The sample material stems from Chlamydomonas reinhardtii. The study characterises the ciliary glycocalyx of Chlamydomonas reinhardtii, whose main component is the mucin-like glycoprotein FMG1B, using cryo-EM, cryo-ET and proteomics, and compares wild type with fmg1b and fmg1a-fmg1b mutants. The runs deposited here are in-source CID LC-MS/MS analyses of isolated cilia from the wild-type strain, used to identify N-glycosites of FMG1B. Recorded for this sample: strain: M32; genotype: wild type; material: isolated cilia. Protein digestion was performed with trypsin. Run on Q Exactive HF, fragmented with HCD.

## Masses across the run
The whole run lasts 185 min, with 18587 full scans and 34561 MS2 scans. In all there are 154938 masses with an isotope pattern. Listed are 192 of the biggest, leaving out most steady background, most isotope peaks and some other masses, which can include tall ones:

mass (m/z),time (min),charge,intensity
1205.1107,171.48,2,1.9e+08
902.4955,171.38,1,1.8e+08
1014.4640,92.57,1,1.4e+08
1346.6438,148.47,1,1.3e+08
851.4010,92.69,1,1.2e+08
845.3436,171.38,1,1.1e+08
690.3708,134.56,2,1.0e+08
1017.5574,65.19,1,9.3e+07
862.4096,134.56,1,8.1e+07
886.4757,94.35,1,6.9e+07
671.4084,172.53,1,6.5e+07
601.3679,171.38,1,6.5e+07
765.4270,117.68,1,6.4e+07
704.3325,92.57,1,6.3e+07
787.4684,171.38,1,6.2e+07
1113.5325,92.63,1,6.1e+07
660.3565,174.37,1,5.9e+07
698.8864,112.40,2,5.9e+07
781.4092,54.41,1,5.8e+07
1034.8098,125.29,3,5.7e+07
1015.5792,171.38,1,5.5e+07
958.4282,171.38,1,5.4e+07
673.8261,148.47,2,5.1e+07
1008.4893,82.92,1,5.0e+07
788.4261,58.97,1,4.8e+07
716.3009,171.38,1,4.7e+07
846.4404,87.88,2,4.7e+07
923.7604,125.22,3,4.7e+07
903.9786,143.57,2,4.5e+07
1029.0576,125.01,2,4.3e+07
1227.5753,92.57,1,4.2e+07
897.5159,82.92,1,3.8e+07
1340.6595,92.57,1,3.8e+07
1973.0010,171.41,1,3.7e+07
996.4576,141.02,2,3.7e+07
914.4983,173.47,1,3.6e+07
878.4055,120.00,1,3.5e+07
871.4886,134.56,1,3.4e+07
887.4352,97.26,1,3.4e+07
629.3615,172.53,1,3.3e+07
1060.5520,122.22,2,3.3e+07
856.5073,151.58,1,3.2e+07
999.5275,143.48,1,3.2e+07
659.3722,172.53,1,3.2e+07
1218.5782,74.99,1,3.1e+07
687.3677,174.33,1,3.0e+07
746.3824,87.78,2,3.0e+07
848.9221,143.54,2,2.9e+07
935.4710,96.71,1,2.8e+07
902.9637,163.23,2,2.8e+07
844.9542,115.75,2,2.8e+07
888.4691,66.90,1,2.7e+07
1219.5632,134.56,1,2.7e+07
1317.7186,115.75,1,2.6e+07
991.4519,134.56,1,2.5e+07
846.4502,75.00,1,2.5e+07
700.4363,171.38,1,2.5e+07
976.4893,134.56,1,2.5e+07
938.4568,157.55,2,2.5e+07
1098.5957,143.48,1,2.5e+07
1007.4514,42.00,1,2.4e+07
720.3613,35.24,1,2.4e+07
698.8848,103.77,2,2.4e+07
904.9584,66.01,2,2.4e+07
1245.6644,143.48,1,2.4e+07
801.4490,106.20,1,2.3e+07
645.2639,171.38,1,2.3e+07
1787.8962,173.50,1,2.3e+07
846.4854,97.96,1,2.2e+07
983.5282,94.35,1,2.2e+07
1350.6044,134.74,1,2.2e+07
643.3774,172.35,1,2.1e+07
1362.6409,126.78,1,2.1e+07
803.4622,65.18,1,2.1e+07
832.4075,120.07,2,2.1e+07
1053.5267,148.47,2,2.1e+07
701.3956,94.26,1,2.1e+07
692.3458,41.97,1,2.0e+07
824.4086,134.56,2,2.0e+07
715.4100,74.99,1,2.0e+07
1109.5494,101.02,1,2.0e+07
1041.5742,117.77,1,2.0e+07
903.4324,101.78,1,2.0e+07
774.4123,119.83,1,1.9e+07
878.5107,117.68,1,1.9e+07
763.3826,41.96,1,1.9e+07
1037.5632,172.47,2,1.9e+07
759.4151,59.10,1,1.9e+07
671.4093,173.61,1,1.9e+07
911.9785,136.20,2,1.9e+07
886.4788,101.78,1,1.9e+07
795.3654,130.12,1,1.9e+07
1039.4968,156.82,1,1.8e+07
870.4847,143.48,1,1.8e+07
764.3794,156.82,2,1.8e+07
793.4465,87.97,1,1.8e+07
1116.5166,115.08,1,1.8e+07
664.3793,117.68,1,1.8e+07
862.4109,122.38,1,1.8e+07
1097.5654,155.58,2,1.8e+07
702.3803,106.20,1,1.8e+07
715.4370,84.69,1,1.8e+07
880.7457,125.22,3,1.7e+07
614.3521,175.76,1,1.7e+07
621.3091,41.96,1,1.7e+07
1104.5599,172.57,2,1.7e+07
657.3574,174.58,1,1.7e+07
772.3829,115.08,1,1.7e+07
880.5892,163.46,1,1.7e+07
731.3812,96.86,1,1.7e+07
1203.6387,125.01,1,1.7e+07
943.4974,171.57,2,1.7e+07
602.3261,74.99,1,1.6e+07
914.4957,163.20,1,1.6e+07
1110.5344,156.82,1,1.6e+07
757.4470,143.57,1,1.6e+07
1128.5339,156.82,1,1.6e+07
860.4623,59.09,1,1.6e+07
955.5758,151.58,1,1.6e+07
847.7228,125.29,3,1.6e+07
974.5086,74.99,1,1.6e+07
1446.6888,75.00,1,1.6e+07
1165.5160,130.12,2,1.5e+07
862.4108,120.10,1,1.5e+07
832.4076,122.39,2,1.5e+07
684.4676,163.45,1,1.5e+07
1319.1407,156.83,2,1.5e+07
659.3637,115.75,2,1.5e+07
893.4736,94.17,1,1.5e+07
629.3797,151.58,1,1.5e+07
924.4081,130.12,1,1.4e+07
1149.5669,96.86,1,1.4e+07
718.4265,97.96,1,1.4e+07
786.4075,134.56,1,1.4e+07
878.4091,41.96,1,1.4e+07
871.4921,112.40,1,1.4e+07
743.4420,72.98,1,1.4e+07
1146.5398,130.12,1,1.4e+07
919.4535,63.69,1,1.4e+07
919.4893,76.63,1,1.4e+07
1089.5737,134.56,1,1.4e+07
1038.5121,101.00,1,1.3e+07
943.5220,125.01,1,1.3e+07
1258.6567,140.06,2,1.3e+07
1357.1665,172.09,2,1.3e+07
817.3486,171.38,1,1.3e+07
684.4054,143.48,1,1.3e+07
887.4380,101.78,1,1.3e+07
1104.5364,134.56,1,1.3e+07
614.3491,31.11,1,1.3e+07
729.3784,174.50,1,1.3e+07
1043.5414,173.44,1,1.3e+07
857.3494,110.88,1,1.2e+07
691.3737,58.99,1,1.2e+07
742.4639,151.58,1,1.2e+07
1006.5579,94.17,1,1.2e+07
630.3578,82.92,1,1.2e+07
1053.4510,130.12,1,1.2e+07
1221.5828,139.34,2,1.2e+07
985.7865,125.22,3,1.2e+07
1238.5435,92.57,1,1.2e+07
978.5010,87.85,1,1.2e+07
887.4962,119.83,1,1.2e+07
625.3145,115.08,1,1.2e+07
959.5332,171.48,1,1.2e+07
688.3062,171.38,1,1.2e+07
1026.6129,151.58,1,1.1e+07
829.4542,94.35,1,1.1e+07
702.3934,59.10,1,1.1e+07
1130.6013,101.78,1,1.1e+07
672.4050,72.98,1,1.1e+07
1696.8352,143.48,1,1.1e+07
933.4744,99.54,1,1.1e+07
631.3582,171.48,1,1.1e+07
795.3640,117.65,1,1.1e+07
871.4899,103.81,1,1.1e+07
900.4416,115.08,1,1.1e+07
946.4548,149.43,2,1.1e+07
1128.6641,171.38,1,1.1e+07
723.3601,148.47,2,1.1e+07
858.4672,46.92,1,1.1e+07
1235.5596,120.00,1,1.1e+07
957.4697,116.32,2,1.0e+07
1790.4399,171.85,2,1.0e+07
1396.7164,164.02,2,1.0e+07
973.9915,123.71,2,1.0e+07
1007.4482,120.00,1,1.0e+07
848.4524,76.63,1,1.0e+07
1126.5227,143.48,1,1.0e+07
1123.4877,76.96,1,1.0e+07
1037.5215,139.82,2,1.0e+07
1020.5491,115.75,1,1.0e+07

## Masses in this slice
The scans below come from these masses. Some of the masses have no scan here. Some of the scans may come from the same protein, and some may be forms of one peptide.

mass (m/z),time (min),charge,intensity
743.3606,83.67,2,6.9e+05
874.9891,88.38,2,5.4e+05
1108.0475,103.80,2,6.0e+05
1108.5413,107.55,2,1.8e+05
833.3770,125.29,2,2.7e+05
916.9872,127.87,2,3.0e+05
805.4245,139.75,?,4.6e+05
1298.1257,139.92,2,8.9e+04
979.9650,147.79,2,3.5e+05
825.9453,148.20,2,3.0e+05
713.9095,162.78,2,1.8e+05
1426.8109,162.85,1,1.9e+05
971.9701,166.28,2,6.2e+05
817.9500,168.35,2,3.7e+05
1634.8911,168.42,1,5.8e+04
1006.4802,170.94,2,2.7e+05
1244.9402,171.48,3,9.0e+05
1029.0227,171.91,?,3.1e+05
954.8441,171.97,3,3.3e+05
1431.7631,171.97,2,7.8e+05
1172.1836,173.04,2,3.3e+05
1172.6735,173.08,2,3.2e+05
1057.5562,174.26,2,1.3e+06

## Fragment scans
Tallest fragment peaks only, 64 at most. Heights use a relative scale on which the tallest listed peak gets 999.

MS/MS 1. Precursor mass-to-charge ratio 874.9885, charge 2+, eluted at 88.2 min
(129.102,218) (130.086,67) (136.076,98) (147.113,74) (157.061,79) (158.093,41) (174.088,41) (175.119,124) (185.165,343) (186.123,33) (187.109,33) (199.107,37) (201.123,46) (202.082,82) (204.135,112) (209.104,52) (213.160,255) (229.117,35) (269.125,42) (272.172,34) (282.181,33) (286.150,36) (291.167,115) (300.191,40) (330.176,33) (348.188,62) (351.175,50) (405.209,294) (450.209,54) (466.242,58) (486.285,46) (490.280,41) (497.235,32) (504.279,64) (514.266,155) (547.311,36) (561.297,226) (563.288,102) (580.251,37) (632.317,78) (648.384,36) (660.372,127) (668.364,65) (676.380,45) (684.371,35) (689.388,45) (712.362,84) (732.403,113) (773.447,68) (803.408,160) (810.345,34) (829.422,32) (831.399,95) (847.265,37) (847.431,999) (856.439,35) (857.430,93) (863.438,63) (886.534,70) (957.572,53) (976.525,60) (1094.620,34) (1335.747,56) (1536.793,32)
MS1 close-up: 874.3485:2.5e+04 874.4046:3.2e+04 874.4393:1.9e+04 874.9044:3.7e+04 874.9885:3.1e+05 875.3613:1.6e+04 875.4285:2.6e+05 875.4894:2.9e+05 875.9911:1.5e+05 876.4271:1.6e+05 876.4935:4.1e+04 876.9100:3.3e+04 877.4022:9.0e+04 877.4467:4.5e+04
Suggested sequence: IVSNPSGHALLVGVGGSGK
How sure: firm
From: Dynein alpha chain, flagellar outer arm (ODA11, Q39610)
Ions assigned: y1-H2O 129.10, y1-NH3 130.09, y1 147.11, int(SN-CO) 174.09, a2 185.17, y2-H2O 186.12, y2-NH3 187.11, int(SN) 202.08, y2 204.14, int(HA) 209.10, b2 213.16, b3-H2O 282.18, y3 291.17, b3 300.19, y4-H2O 330.18, y4 348.19, y5 405.21, int(PSGHA) 450.21, y6 504.28, y7 561.30, y8 660.37, y15++ 668.36, y9 773.45, b9 863.44, y10 886.53, y11 957.57, b10 976.53, y12 1094.62, y15 1335.75, y17 1536.79

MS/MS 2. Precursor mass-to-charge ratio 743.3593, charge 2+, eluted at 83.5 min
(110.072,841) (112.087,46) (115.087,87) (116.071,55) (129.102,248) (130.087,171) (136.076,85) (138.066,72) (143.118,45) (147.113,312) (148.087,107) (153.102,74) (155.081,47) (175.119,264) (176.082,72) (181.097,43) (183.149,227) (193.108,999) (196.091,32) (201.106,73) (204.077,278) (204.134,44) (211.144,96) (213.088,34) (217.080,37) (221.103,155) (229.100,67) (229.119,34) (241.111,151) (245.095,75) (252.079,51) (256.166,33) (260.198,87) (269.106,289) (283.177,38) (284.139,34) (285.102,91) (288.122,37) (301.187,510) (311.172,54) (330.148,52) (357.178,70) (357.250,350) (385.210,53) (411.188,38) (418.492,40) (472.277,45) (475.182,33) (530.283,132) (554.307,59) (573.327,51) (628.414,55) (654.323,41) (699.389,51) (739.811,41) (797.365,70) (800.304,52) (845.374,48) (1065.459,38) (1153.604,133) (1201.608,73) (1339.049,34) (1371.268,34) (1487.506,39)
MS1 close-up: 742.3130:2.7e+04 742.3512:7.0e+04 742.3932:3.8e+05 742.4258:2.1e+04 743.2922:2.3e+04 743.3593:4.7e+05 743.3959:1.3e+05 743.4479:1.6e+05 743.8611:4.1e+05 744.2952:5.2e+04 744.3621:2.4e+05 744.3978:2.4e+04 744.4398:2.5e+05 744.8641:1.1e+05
Suggested sequence: HMPM(+15.99)TEGITDPLK
How sure: fair
Other contenders: HM(+15.99)PMTEGITDPLK (speculative)
The doubt is over which residue is modified.
From: Dynein alpha chain, flagellar outer arm (ODA11, Q39610)
Ions assigned for the first candidate: Imm-H 110.07, y1-H2O 129.10, y1-NH3 130.09, y1 147.11, a2 241.11, y2 260.20, b2 269.11, int(TEG) 288.12, y3 357.25, y4 472.28, y5 573.33, b7 800.30, y11-CH4SO 1153.60

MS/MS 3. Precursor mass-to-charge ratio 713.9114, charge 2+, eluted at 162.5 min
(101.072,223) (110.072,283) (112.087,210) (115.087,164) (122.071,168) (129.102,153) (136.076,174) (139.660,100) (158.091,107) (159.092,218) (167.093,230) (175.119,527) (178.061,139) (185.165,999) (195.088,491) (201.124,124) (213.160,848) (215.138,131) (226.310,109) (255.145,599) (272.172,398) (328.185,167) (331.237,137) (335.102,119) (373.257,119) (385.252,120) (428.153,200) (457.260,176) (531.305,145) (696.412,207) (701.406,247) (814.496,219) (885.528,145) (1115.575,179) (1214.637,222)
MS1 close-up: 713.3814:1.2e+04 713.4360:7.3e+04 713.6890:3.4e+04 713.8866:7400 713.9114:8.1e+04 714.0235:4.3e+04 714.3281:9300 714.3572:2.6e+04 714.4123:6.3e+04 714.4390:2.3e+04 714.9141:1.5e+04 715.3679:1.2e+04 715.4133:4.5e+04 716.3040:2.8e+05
Suggested sequence: VLVDDALVAGWIR
How sure: firm
From: Dynein alpha chain, flagellar outer arm (ODA11, Q39610)
Ions assigned: Imm-R-NH3 112.09, y1-NH3 158.09, Imm-W 159.09, y1 175.12, a2 185.17, b2 213.16, int(LVD) 328.19, y3-NH3 457.26, y4 531.31, y6 701.41, y7 814.50, y8 885.53, y10 1115.58, y11 1214.64

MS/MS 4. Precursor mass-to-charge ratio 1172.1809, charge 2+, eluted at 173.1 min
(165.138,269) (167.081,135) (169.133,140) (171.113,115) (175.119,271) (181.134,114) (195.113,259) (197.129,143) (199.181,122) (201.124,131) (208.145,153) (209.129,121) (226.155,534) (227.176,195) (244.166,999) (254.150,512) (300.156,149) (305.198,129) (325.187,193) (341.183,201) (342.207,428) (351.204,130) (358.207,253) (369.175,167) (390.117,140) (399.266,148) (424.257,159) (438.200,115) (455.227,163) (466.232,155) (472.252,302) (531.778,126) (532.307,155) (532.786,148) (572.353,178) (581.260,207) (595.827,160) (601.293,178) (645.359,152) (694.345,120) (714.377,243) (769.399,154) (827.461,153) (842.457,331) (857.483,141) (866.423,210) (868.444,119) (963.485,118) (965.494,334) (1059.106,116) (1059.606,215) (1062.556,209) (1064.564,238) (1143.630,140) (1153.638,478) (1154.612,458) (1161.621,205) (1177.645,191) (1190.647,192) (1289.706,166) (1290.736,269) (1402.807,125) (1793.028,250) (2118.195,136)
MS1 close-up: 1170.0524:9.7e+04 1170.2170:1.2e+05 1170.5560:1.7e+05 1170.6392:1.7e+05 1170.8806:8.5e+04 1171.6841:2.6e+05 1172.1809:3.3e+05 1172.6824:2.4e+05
Suggested sequence: KPPPGVDDITAVVIILLENNPK via the M+1 peak
How sure: good
From: Dynein alpha chain, flagellar outer arm (ODA11, Q39610)
Ions assigned: b2-H2O 208.15, b2-NH3 209.13, b2 226.16, y2 244.17, int(PGV) 254.15, b3-H2O 305.20, y3-NH3 341.18, int(PPGV) 351.20, y3 358.21, int(PGVD) 369.18, y4-NH3 455.23, int(PPGVD) 466.23, y4 472.25, int(PPGVDD) 581.26, b12++ 595.83, y5 601.29, b13++ 645.36, y6 714.38, y7 827.46, y20++ 1059.11, y20++ iso1 1059.61, b12 1190.65, b13 1289.71, b14 1402.81

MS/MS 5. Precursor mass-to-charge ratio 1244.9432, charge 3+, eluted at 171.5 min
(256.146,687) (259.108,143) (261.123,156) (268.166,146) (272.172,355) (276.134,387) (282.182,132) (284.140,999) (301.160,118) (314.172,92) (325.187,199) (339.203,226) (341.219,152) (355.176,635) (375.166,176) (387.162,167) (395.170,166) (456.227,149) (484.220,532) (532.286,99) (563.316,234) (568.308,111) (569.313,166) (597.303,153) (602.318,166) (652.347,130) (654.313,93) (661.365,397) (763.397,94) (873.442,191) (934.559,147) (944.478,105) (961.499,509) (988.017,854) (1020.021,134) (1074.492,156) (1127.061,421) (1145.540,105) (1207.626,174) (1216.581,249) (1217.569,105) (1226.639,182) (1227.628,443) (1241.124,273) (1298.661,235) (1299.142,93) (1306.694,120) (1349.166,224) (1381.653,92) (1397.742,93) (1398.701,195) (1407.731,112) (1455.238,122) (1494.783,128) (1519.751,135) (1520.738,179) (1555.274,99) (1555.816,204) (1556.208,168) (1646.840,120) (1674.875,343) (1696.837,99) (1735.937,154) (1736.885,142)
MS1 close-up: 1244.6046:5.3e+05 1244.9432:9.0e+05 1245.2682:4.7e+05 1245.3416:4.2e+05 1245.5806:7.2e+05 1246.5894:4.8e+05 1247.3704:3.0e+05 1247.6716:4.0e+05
Suggested sequence: FQPWAELVTDIDYDGSRPM(+15.99)STVFVPTAETSSLR via the M+1 peak
How sure: good
From: Dynein alpha chain, flagellar outer arm (ODA11, Q39610)
Ions assigned: b2-NH3 259.11, b2 276.13, int(GSR) 301.16, int(AEL) 314.17, b3-H2O 355.18, int(PWAE) 484.22, y5 563.32, int(PWAEL) 597.30, y7 763.40, y9-NH3 944.48, y9 961.50, y19-CH4SO++ 988.02, y19++ 1020.02, y11 1207.63, y22++ 1216.58, y12 1306.69, y13 1407.73, y14 1494.78, b27++ 1520.74, y16-CH4SO 1674.88

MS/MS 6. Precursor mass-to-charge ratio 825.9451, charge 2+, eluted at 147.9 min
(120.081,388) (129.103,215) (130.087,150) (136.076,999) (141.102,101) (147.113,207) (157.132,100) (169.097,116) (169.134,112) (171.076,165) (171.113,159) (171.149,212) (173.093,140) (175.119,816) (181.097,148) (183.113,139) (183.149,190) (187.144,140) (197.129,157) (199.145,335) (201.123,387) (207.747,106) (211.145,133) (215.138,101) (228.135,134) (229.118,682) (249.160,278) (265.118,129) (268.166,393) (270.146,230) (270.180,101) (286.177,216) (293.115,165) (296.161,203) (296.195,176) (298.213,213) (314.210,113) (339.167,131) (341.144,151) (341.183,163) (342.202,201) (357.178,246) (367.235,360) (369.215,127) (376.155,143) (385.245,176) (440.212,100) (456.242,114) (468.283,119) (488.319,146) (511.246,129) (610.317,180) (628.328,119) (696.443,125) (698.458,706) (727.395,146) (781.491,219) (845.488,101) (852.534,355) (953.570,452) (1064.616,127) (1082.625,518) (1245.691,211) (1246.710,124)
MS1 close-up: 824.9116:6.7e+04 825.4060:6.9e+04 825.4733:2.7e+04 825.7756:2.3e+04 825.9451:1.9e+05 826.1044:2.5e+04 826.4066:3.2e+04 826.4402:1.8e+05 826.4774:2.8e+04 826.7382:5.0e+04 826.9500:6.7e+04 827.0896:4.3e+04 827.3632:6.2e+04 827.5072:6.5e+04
Suggested sequence: LDLYETAM(+15.99)PISLIR
How sure: good
From: Dynein alpha chain, flagellar outer arm (ODA11, Q39610)
Ions assigned: Imm-Y 136.08, y1 175.12, a2 201.12, b2 229.12, a3 314.21, b3 342.20, y4 488.32, y6 698.46, y7-CH4SO 781.49, y7 845.49, y8-CH4SO 852.53, y10-CH4SO 1082.63, y11-CH4SO 1245.69

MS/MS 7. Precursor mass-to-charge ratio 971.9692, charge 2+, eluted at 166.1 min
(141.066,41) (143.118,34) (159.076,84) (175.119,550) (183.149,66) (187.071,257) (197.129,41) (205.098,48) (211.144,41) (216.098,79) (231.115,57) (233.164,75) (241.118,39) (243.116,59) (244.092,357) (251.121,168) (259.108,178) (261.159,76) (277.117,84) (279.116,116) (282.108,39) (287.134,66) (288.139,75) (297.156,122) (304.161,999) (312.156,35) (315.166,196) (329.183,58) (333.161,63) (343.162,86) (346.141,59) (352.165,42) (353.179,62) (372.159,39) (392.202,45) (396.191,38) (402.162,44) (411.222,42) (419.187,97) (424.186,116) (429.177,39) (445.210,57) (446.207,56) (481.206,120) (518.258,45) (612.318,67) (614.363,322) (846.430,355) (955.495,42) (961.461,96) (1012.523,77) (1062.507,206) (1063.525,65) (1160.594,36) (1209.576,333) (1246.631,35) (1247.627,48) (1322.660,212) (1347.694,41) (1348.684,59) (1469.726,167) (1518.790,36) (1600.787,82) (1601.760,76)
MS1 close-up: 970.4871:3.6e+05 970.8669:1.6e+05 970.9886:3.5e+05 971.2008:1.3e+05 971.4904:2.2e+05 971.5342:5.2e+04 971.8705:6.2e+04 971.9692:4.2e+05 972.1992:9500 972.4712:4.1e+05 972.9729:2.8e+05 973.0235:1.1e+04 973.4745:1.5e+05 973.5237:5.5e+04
Suggested sequence: GEGVMFLFTDSQIVDER
How sure: firm
From: Dynein alpha chain, flagellar outer arm (ODA11, Q39610)
Ions assigned: a2 159.08, y1 175.12, b2 187.07, a3 216.10, int(VM) 231.12, int(FL-CO) 233.16, b3 244.09, int(MF-CO) 251.12, int(FL) 261.16, int(MF) 279.12, y2-NH3 287.13, int(GVM) 288.14, y2 304.16, a4 315.17, int(SQI) 329.18, b4 343.16, int(MFL) 392.20, y3-NH3 402.16, y3 419.19, y4 518.26, y7 846.43, y8 961.46, y9 1062.51, y10 1209.58, y11 1322.66, y12 1469.73

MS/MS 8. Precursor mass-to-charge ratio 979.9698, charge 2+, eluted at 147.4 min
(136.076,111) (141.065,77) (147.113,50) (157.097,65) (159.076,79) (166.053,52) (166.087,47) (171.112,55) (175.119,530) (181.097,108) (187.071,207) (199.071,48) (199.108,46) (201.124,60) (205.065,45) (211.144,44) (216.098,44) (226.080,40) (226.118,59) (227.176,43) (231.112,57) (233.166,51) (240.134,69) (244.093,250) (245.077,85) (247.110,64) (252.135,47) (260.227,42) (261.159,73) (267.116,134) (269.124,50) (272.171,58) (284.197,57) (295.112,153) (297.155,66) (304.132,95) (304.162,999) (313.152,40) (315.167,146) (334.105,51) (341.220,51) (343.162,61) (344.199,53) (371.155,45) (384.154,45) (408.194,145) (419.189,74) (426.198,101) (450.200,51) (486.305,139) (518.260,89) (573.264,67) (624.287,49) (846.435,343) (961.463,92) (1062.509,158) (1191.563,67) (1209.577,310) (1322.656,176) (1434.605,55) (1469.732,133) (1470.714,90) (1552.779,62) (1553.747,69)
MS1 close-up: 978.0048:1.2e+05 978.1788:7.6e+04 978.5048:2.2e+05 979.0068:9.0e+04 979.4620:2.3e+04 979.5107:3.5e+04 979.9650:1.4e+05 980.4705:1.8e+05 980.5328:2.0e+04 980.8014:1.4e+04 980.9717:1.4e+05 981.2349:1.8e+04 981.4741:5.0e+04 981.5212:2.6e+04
Compared with scan 7, the neutral mass is about 16.00 Da heavier. The peaks in common include that scan's y3, y4, y7, y8, y9, y10, y11 and y12.
Suggested sequence: GEGVM(+15.99)FLFTDSQIVDER
How sure: firm
From: Dynein alpha chain, flagellar outer arm (ODA11, Q39610)
Ions assigned: int(GV) 157.10, a2 159.08, y1 175.12, b2 187.07, a3 216.10, b3-H2O 226.08, int(FL-CO) 233.17, b3 244.09, int(DE) 245.08, int(VM(+15.99)) 247.11, int(FL) 261.16, int(M(+15.99)F-CO) 267.12, int(M(+15.99)F) 295.11, int(GVM(+15.99)) 304.13, y2 304.16, a4 315.17, int(QIV) 341.22, b4 343.16, int(M(+15.99)FL) 408.19, y3 419.19, b5-CH4SO 426.20, y4 518.26, b6-CH4SO 573.26, y7 846.44, y8 961.46, y9 1062.51, y10-H2O 1191.56, y10 1209.58, y11 1322.66, y12 1469.73

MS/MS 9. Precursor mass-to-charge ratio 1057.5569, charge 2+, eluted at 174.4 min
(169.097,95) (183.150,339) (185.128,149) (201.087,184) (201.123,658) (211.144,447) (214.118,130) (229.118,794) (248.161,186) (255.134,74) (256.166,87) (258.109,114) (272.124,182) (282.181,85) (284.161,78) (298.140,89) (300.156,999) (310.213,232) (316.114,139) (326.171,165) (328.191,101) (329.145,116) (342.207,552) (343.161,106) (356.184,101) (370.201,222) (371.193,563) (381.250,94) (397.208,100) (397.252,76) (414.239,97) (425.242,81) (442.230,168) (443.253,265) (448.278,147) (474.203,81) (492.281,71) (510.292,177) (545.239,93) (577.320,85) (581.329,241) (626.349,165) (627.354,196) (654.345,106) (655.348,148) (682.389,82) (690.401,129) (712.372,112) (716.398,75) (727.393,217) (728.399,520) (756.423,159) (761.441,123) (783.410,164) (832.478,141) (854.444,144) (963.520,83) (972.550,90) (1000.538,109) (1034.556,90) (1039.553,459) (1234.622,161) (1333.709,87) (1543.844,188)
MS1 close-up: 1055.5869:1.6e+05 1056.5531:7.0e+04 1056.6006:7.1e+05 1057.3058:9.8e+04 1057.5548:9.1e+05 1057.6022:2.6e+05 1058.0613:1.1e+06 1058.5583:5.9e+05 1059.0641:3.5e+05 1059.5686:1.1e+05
Suggested sequence: DLAAAEPLVAEAMAALETVTK
How sure: firm
From: Dynein alpha chain, flagellar outer arm (ODA11, Q39610)
Ions assigned: a2 201.12, int(AAA) 214.12, b2 229.12, y2 248.16, int(LAA) 256.17, int(AAE) 272.12, int(AEP) 298.14, b3 300.16, int(PLV) 310.21, int(AAAE) 343.16, b4 371.19, int(PLVA) 381.25, b5 442.23, int(LETV) 443.25, y4 448.28, int(PLVAE) 510.29, y5 577.32, int(PLVAEA) 581.33, y6 690.40, y7 761.44, y8 832.48, y9 963.52, y10 1034.56, y13 1333.71, y15 1543.84

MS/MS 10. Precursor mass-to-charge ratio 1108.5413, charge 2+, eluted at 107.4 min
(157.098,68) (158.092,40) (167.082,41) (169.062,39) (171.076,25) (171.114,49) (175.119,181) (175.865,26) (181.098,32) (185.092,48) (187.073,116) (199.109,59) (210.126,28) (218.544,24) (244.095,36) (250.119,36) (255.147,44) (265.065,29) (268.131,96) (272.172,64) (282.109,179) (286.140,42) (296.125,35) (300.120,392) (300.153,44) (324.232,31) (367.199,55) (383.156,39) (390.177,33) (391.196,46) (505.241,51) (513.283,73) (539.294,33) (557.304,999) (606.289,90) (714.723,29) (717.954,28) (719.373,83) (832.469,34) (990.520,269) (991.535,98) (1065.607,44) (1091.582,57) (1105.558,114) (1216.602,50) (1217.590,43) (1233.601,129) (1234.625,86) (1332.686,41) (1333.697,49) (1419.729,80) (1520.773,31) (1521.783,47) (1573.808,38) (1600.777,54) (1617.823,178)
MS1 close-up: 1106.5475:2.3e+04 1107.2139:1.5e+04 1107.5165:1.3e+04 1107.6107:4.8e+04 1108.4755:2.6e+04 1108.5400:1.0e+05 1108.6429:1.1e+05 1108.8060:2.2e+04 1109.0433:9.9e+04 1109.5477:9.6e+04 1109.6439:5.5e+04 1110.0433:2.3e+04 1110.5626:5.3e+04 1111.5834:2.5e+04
Suggested sequence: EGLPSDPTSVQN(+0.98)GTILTNSER
How sure: firm
From: Dynein alpha chain, flagellar outer arm (ODA11, Q39610)
Ions assigned: y1-NH3 158.09, b2-H2O 169.06, y1 175.12, b2 187.07, int(PTS-H2O) 268.13, int(PSD-H2O) 282.11, int(PTS) 286.14, int(PSD) 300.12, b3 300.15, y3 391.20, y4 505.24, y5 606.29, y6 719.37, y7 832.47, y9 990.52, y10 1105.56, y11-NH3 1216.60, y11 1233.60, y12 1332.69, y12 iso1 1333.70, y13 1419.73, y14 1520.77, y14 iso1 1521.78, y15-NH3 1600.78, y15 1617.82

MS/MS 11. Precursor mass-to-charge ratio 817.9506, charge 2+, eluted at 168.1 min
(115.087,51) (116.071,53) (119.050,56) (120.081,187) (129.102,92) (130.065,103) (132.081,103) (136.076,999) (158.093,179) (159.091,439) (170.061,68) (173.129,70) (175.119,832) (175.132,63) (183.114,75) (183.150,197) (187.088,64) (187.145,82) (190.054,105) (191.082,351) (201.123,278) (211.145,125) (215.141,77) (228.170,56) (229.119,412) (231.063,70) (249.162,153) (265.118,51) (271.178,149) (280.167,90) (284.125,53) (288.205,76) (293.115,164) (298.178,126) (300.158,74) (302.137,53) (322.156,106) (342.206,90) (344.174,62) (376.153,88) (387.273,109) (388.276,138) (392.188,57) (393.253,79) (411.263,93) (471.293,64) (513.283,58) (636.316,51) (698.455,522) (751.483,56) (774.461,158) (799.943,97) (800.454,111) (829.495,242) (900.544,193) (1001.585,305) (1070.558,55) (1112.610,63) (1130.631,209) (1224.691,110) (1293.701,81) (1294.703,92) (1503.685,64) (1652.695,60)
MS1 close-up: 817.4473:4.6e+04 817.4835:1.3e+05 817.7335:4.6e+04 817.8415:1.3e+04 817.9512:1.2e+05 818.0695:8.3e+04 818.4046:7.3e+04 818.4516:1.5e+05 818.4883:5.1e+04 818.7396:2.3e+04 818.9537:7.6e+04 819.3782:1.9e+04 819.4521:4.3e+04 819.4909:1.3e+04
Compared with scan 6, the neutral mass is about 15.99 Da lighter. Shared peaks include scan 6's b2, b3, y1 and y6. Moved by the same mass: scan 6's y7 to 829.50.
Suggested sequence: LDLYETAMPISLIR
How sure: firm
From: Dynein alpha chain, flagellar outer arm (ODA11, Q39610)
Ions assigned: Imm-Y 136.08, y1-NH3 158.09, y1 175.12, int(PI-CO) 183.15, a2 201.12, int(PI) 211.15, b2 229.12, int(YE-CO) 265.12, y2-NH3 271.18, int(PIS-H2O) 280.17, int(ETA-H2O) 284.13, y2 288.21, int(YE) 293.12, int(PIS) 298.18, int(ETA) 302.14, b3 342.21, int(PISL) 411.26, y4-NH3 471.29, y6 698.46, y7 829.50, y8 900.54, y9 1001.59, y10-H2O 1112.61, y10 1130.63, y11 1293.70, y11 iso1 1294.70

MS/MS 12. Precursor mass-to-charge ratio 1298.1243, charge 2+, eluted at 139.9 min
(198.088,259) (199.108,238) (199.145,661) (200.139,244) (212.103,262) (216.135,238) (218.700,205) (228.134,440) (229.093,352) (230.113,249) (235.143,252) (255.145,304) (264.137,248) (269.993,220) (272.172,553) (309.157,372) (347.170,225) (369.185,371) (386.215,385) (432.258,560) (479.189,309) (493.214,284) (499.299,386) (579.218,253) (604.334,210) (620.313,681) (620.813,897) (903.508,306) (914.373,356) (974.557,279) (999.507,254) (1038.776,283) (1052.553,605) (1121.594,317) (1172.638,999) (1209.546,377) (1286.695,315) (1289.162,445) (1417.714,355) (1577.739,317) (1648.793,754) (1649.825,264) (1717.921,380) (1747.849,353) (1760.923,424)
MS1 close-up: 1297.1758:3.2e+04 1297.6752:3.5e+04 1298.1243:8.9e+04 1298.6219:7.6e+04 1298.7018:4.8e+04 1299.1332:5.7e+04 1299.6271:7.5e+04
Suggested sequence: NINNTQYVAC(+57.02)MNPTAGSFIINPR
How sure: firm
From: Dynein alpha chain, flagellar outer arm (ODA11, Q39610)
Ions assigned: a2 200.14, int(TAG-H2O) 212.10, b2 228.13, int(TAG) 230.11, y2-NH3 255.15, y2 272.17, y3-NH3 369.19, y3 386.22, y4 499.30, y8 903.51, y9 974.56, y11 1172.64, y12 1286.70, y13 1417.71, y14 1577.74, y15 1648.79, y16 1747.85

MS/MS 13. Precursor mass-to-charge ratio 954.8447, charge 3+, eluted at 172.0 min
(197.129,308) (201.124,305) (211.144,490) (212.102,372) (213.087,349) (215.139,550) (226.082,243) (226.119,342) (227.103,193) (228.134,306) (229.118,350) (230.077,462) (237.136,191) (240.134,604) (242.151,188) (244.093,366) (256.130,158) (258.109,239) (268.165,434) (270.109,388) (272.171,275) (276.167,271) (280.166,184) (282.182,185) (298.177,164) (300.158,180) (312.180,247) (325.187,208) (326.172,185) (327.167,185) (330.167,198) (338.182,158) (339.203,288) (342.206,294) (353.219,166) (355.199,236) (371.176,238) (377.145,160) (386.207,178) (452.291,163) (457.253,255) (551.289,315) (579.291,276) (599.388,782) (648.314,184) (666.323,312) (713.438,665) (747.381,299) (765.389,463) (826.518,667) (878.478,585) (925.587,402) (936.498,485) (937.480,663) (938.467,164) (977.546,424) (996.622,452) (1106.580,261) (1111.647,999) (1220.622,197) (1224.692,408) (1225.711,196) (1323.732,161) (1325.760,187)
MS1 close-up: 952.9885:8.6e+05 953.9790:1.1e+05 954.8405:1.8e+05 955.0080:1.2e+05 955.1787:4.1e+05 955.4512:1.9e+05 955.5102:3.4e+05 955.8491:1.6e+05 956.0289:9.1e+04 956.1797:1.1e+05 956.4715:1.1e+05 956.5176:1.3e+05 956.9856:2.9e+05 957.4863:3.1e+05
Suggested sequence: AIEAGHSVLVENMGETIDAVLNPIITR
How sure: firm
From: Dynein alpha chain, flagellar outer arm (ODA11, Q39610)
Ions assigned: int(EAG) 258.11, y2 276.17, int(IDA) 300.16, int(LNP) 325.19, int(TID) 330.17, b6 579.29, y5 599.39, b7-H2O 648.31, b7 666.32, y6 713.44, b8-H2O 747.38, b8 765.39, y7 826.52, b9 878.48, y8 925.59, b10 977.55, y9 996.62, b11 1106.58, y10 1111.65, b12 1220.62, y12 1325.76

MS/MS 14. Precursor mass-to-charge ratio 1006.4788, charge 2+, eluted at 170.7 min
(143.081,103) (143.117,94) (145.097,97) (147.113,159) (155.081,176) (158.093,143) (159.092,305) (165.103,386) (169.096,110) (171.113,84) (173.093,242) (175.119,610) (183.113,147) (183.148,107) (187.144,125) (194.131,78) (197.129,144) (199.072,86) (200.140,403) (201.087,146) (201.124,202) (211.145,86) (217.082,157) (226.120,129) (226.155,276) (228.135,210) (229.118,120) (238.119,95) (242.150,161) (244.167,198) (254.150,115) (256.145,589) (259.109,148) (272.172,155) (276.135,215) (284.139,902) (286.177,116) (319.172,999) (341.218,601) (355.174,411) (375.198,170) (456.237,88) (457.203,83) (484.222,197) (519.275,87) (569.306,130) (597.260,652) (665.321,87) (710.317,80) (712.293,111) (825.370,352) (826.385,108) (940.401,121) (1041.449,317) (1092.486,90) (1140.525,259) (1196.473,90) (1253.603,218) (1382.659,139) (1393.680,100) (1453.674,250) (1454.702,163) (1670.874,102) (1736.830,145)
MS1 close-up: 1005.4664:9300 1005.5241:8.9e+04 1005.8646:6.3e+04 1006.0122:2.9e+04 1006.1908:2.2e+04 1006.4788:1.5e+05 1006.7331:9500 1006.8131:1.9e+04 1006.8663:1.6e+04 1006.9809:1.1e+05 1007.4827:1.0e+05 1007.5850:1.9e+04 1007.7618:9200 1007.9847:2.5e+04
Suggested sequence: FQPWAELVTDIDYDGSR
How sure: firm
From: Dynein alpha chain, flagellar outer arm (ODA11, Q39610)
Ions assigned: y1-NH3 158.09, Imm-W 159.09, y1 175.12, b2-NH3 259.11, b2 276.14, y3 319.17, b3-H2O 355.17, int(PWAE) 484.22, y5 597.26, y6 712.29, y7 825.37, y8 940.40, y9 1041.45, y10 1140.53, y11 1253.60, y12 1382.66, y13 1453.67, y15 1736.83

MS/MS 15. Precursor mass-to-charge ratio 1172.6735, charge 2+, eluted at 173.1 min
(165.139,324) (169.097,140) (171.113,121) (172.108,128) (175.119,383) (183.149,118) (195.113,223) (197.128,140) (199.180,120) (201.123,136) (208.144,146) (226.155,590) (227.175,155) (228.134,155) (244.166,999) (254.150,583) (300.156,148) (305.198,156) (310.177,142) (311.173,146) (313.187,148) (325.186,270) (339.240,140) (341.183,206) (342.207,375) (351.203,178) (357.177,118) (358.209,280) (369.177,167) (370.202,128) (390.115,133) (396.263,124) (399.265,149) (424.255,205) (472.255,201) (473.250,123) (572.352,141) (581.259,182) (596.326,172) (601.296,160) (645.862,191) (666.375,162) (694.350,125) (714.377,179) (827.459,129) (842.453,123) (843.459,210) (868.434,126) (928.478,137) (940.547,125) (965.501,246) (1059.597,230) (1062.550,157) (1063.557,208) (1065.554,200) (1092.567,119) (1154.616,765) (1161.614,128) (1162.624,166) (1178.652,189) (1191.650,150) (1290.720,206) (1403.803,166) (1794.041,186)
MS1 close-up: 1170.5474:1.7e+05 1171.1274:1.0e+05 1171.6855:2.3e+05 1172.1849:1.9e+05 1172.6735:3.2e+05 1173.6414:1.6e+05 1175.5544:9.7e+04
Suggested sequence: KPPPGVDDITAVVIILLENNPK via the M+2 peak
How sure: good
From: Dynein alpha chain, flagellar outer arm (ODA11, Q39610)
Ions assigned: b2-H2O 208.14, b2 226.16, y2 244.17, int(PGV) 254.15, b3-H2O 305.20, y3-NH3 341.18, int(PPGV) 351.20, int(LEN) 357.18, y3 358.21, int(PGVD) 369.18, y4 472.26, int(PPGVDD) 581.26, y5 601.30, y6 714.38, y7 827.46, y8 940.55

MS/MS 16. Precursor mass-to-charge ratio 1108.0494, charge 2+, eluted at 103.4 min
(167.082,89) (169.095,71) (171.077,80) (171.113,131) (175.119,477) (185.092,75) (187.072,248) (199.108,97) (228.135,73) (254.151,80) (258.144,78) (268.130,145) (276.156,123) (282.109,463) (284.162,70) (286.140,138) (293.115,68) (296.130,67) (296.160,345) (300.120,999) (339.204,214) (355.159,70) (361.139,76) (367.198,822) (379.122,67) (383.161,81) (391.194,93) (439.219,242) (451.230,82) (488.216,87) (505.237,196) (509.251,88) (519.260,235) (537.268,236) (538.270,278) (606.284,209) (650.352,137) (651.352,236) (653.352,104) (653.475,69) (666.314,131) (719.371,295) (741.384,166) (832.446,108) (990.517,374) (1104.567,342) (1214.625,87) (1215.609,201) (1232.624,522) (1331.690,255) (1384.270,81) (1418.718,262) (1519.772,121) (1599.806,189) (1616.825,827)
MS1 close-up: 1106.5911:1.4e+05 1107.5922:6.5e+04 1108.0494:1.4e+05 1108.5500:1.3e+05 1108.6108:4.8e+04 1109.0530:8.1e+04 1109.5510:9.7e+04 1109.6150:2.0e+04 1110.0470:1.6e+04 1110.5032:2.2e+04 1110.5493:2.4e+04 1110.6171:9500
Relative to scan 10, this peptide measures about 0.98 Da lighter. The peaks in common include scan 10's b2, y1, y3, y4, y5, y6 and y9. Shifted by that mass: that scan's y10 to 1104.57, y11 to 1232.62, y12 to 1331.69, y13 to 1418.72, y14 to 1519.77.
Suggested sequence: EGLPSDPTSVQNGTILTNSER
How sure: firm
From: Dynein alpha chain, flagellar outer arm (ODA11, Q39610)
Ions assigned: int(PS-H2O) 167.08, int(GL) 171.11, y1 175.12, int(PS) 185.09, b2 187.07, int(PT) 199.11, int(VQ) 228.14, int(PTS-H2O) 268.13, int(PSD-H2O) 282.11, int(PTS) 286.14, int(PSD) 300.12, y3 391.19, y4 505.24, y5 606.28, y6 719.37, y7 832.45, y9 990.52, y10 1104.57, y11 1232.62, y12 1331.69, y13 1418.72, y14 1519.77, y15-NH3 1599.81, y15 1616.83

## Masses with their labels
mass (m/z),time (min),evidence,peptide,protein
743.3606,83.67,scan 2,HMPM(+15.99)TEGITDPLK (site uncertain),ODA11
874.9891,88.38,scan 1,IVSNPSGHALLVGVGGSGK,ODA11
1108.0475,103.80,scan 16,EGLPSDPTSVQNGTILTNSER,ODA11
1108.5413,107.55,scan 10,EGLPSDPTSVQN(+0.98)GTILTNSER,ODA11
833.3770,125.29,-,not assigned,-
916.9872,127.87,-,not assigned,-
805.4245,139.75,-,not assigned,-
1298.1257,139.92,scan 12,NINNTQYVAC(+57.02)MNPTAGSFIINPR,ODA11
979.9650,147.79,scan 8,GEGVM(+15.99)FLFTDSQIVDER,ODA11
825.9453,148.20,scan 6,LDLYETAM(+15.99)PISLIR,ODA11
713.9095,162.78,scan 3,VLVDDALVAGWIR,ODA11
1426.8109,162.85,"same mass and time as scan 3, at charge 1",VLVDDALVAGWIR,ODA11
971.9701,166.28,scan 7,GEGVMFLFTDSQIVDER,ODA11
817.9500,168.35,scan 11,LDLYETAMPISLIR,ODA11
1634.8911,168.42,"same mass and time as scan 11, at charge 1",LDLYETAMPISLIR,ODA11
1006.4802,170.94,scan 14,FQPWAELVTDIDYDGSR,ODA11
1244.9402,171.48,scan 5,FQPWAELVTDIDYDGSRPM(+15.99)STVFVPTAETSSLR via the M+1 peak,ODA11
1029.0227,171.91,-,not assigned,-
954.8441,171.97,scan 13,AIEAGHSVLVENMGETIDAVLNPIITR,ODA11
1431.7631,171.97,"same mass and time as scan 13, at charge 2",AIEAGHSVLVENMGETIDAVLNPIITR,ODA11
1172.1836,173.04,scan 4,KPPPGVDDITAVVIILLENNPK via the M+1 peak,ODA11
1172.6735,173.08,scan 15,KPPPGVDDITAVVIILLENNPK via the M+2 peak,ODA11
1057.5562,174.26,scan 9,DLAAAEPLVAEAMAALETVTK,ODA11

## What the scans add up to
- Scans 1, 2, 3, 4, 5, 6, 7, 8, 9, 10, 11, 12, 13, 14, 15 and 16: 12 peptides of Dynein alpha chain, flagellar outer arm (ODA11, Q39610). These scans cover residues 2320-2352, 2443-2456, 2474-2496, 2705-2723, 2767-2783, 3041-3061, 3072-3093, 3306-3352 and 3393-3419 of its 4499 residues.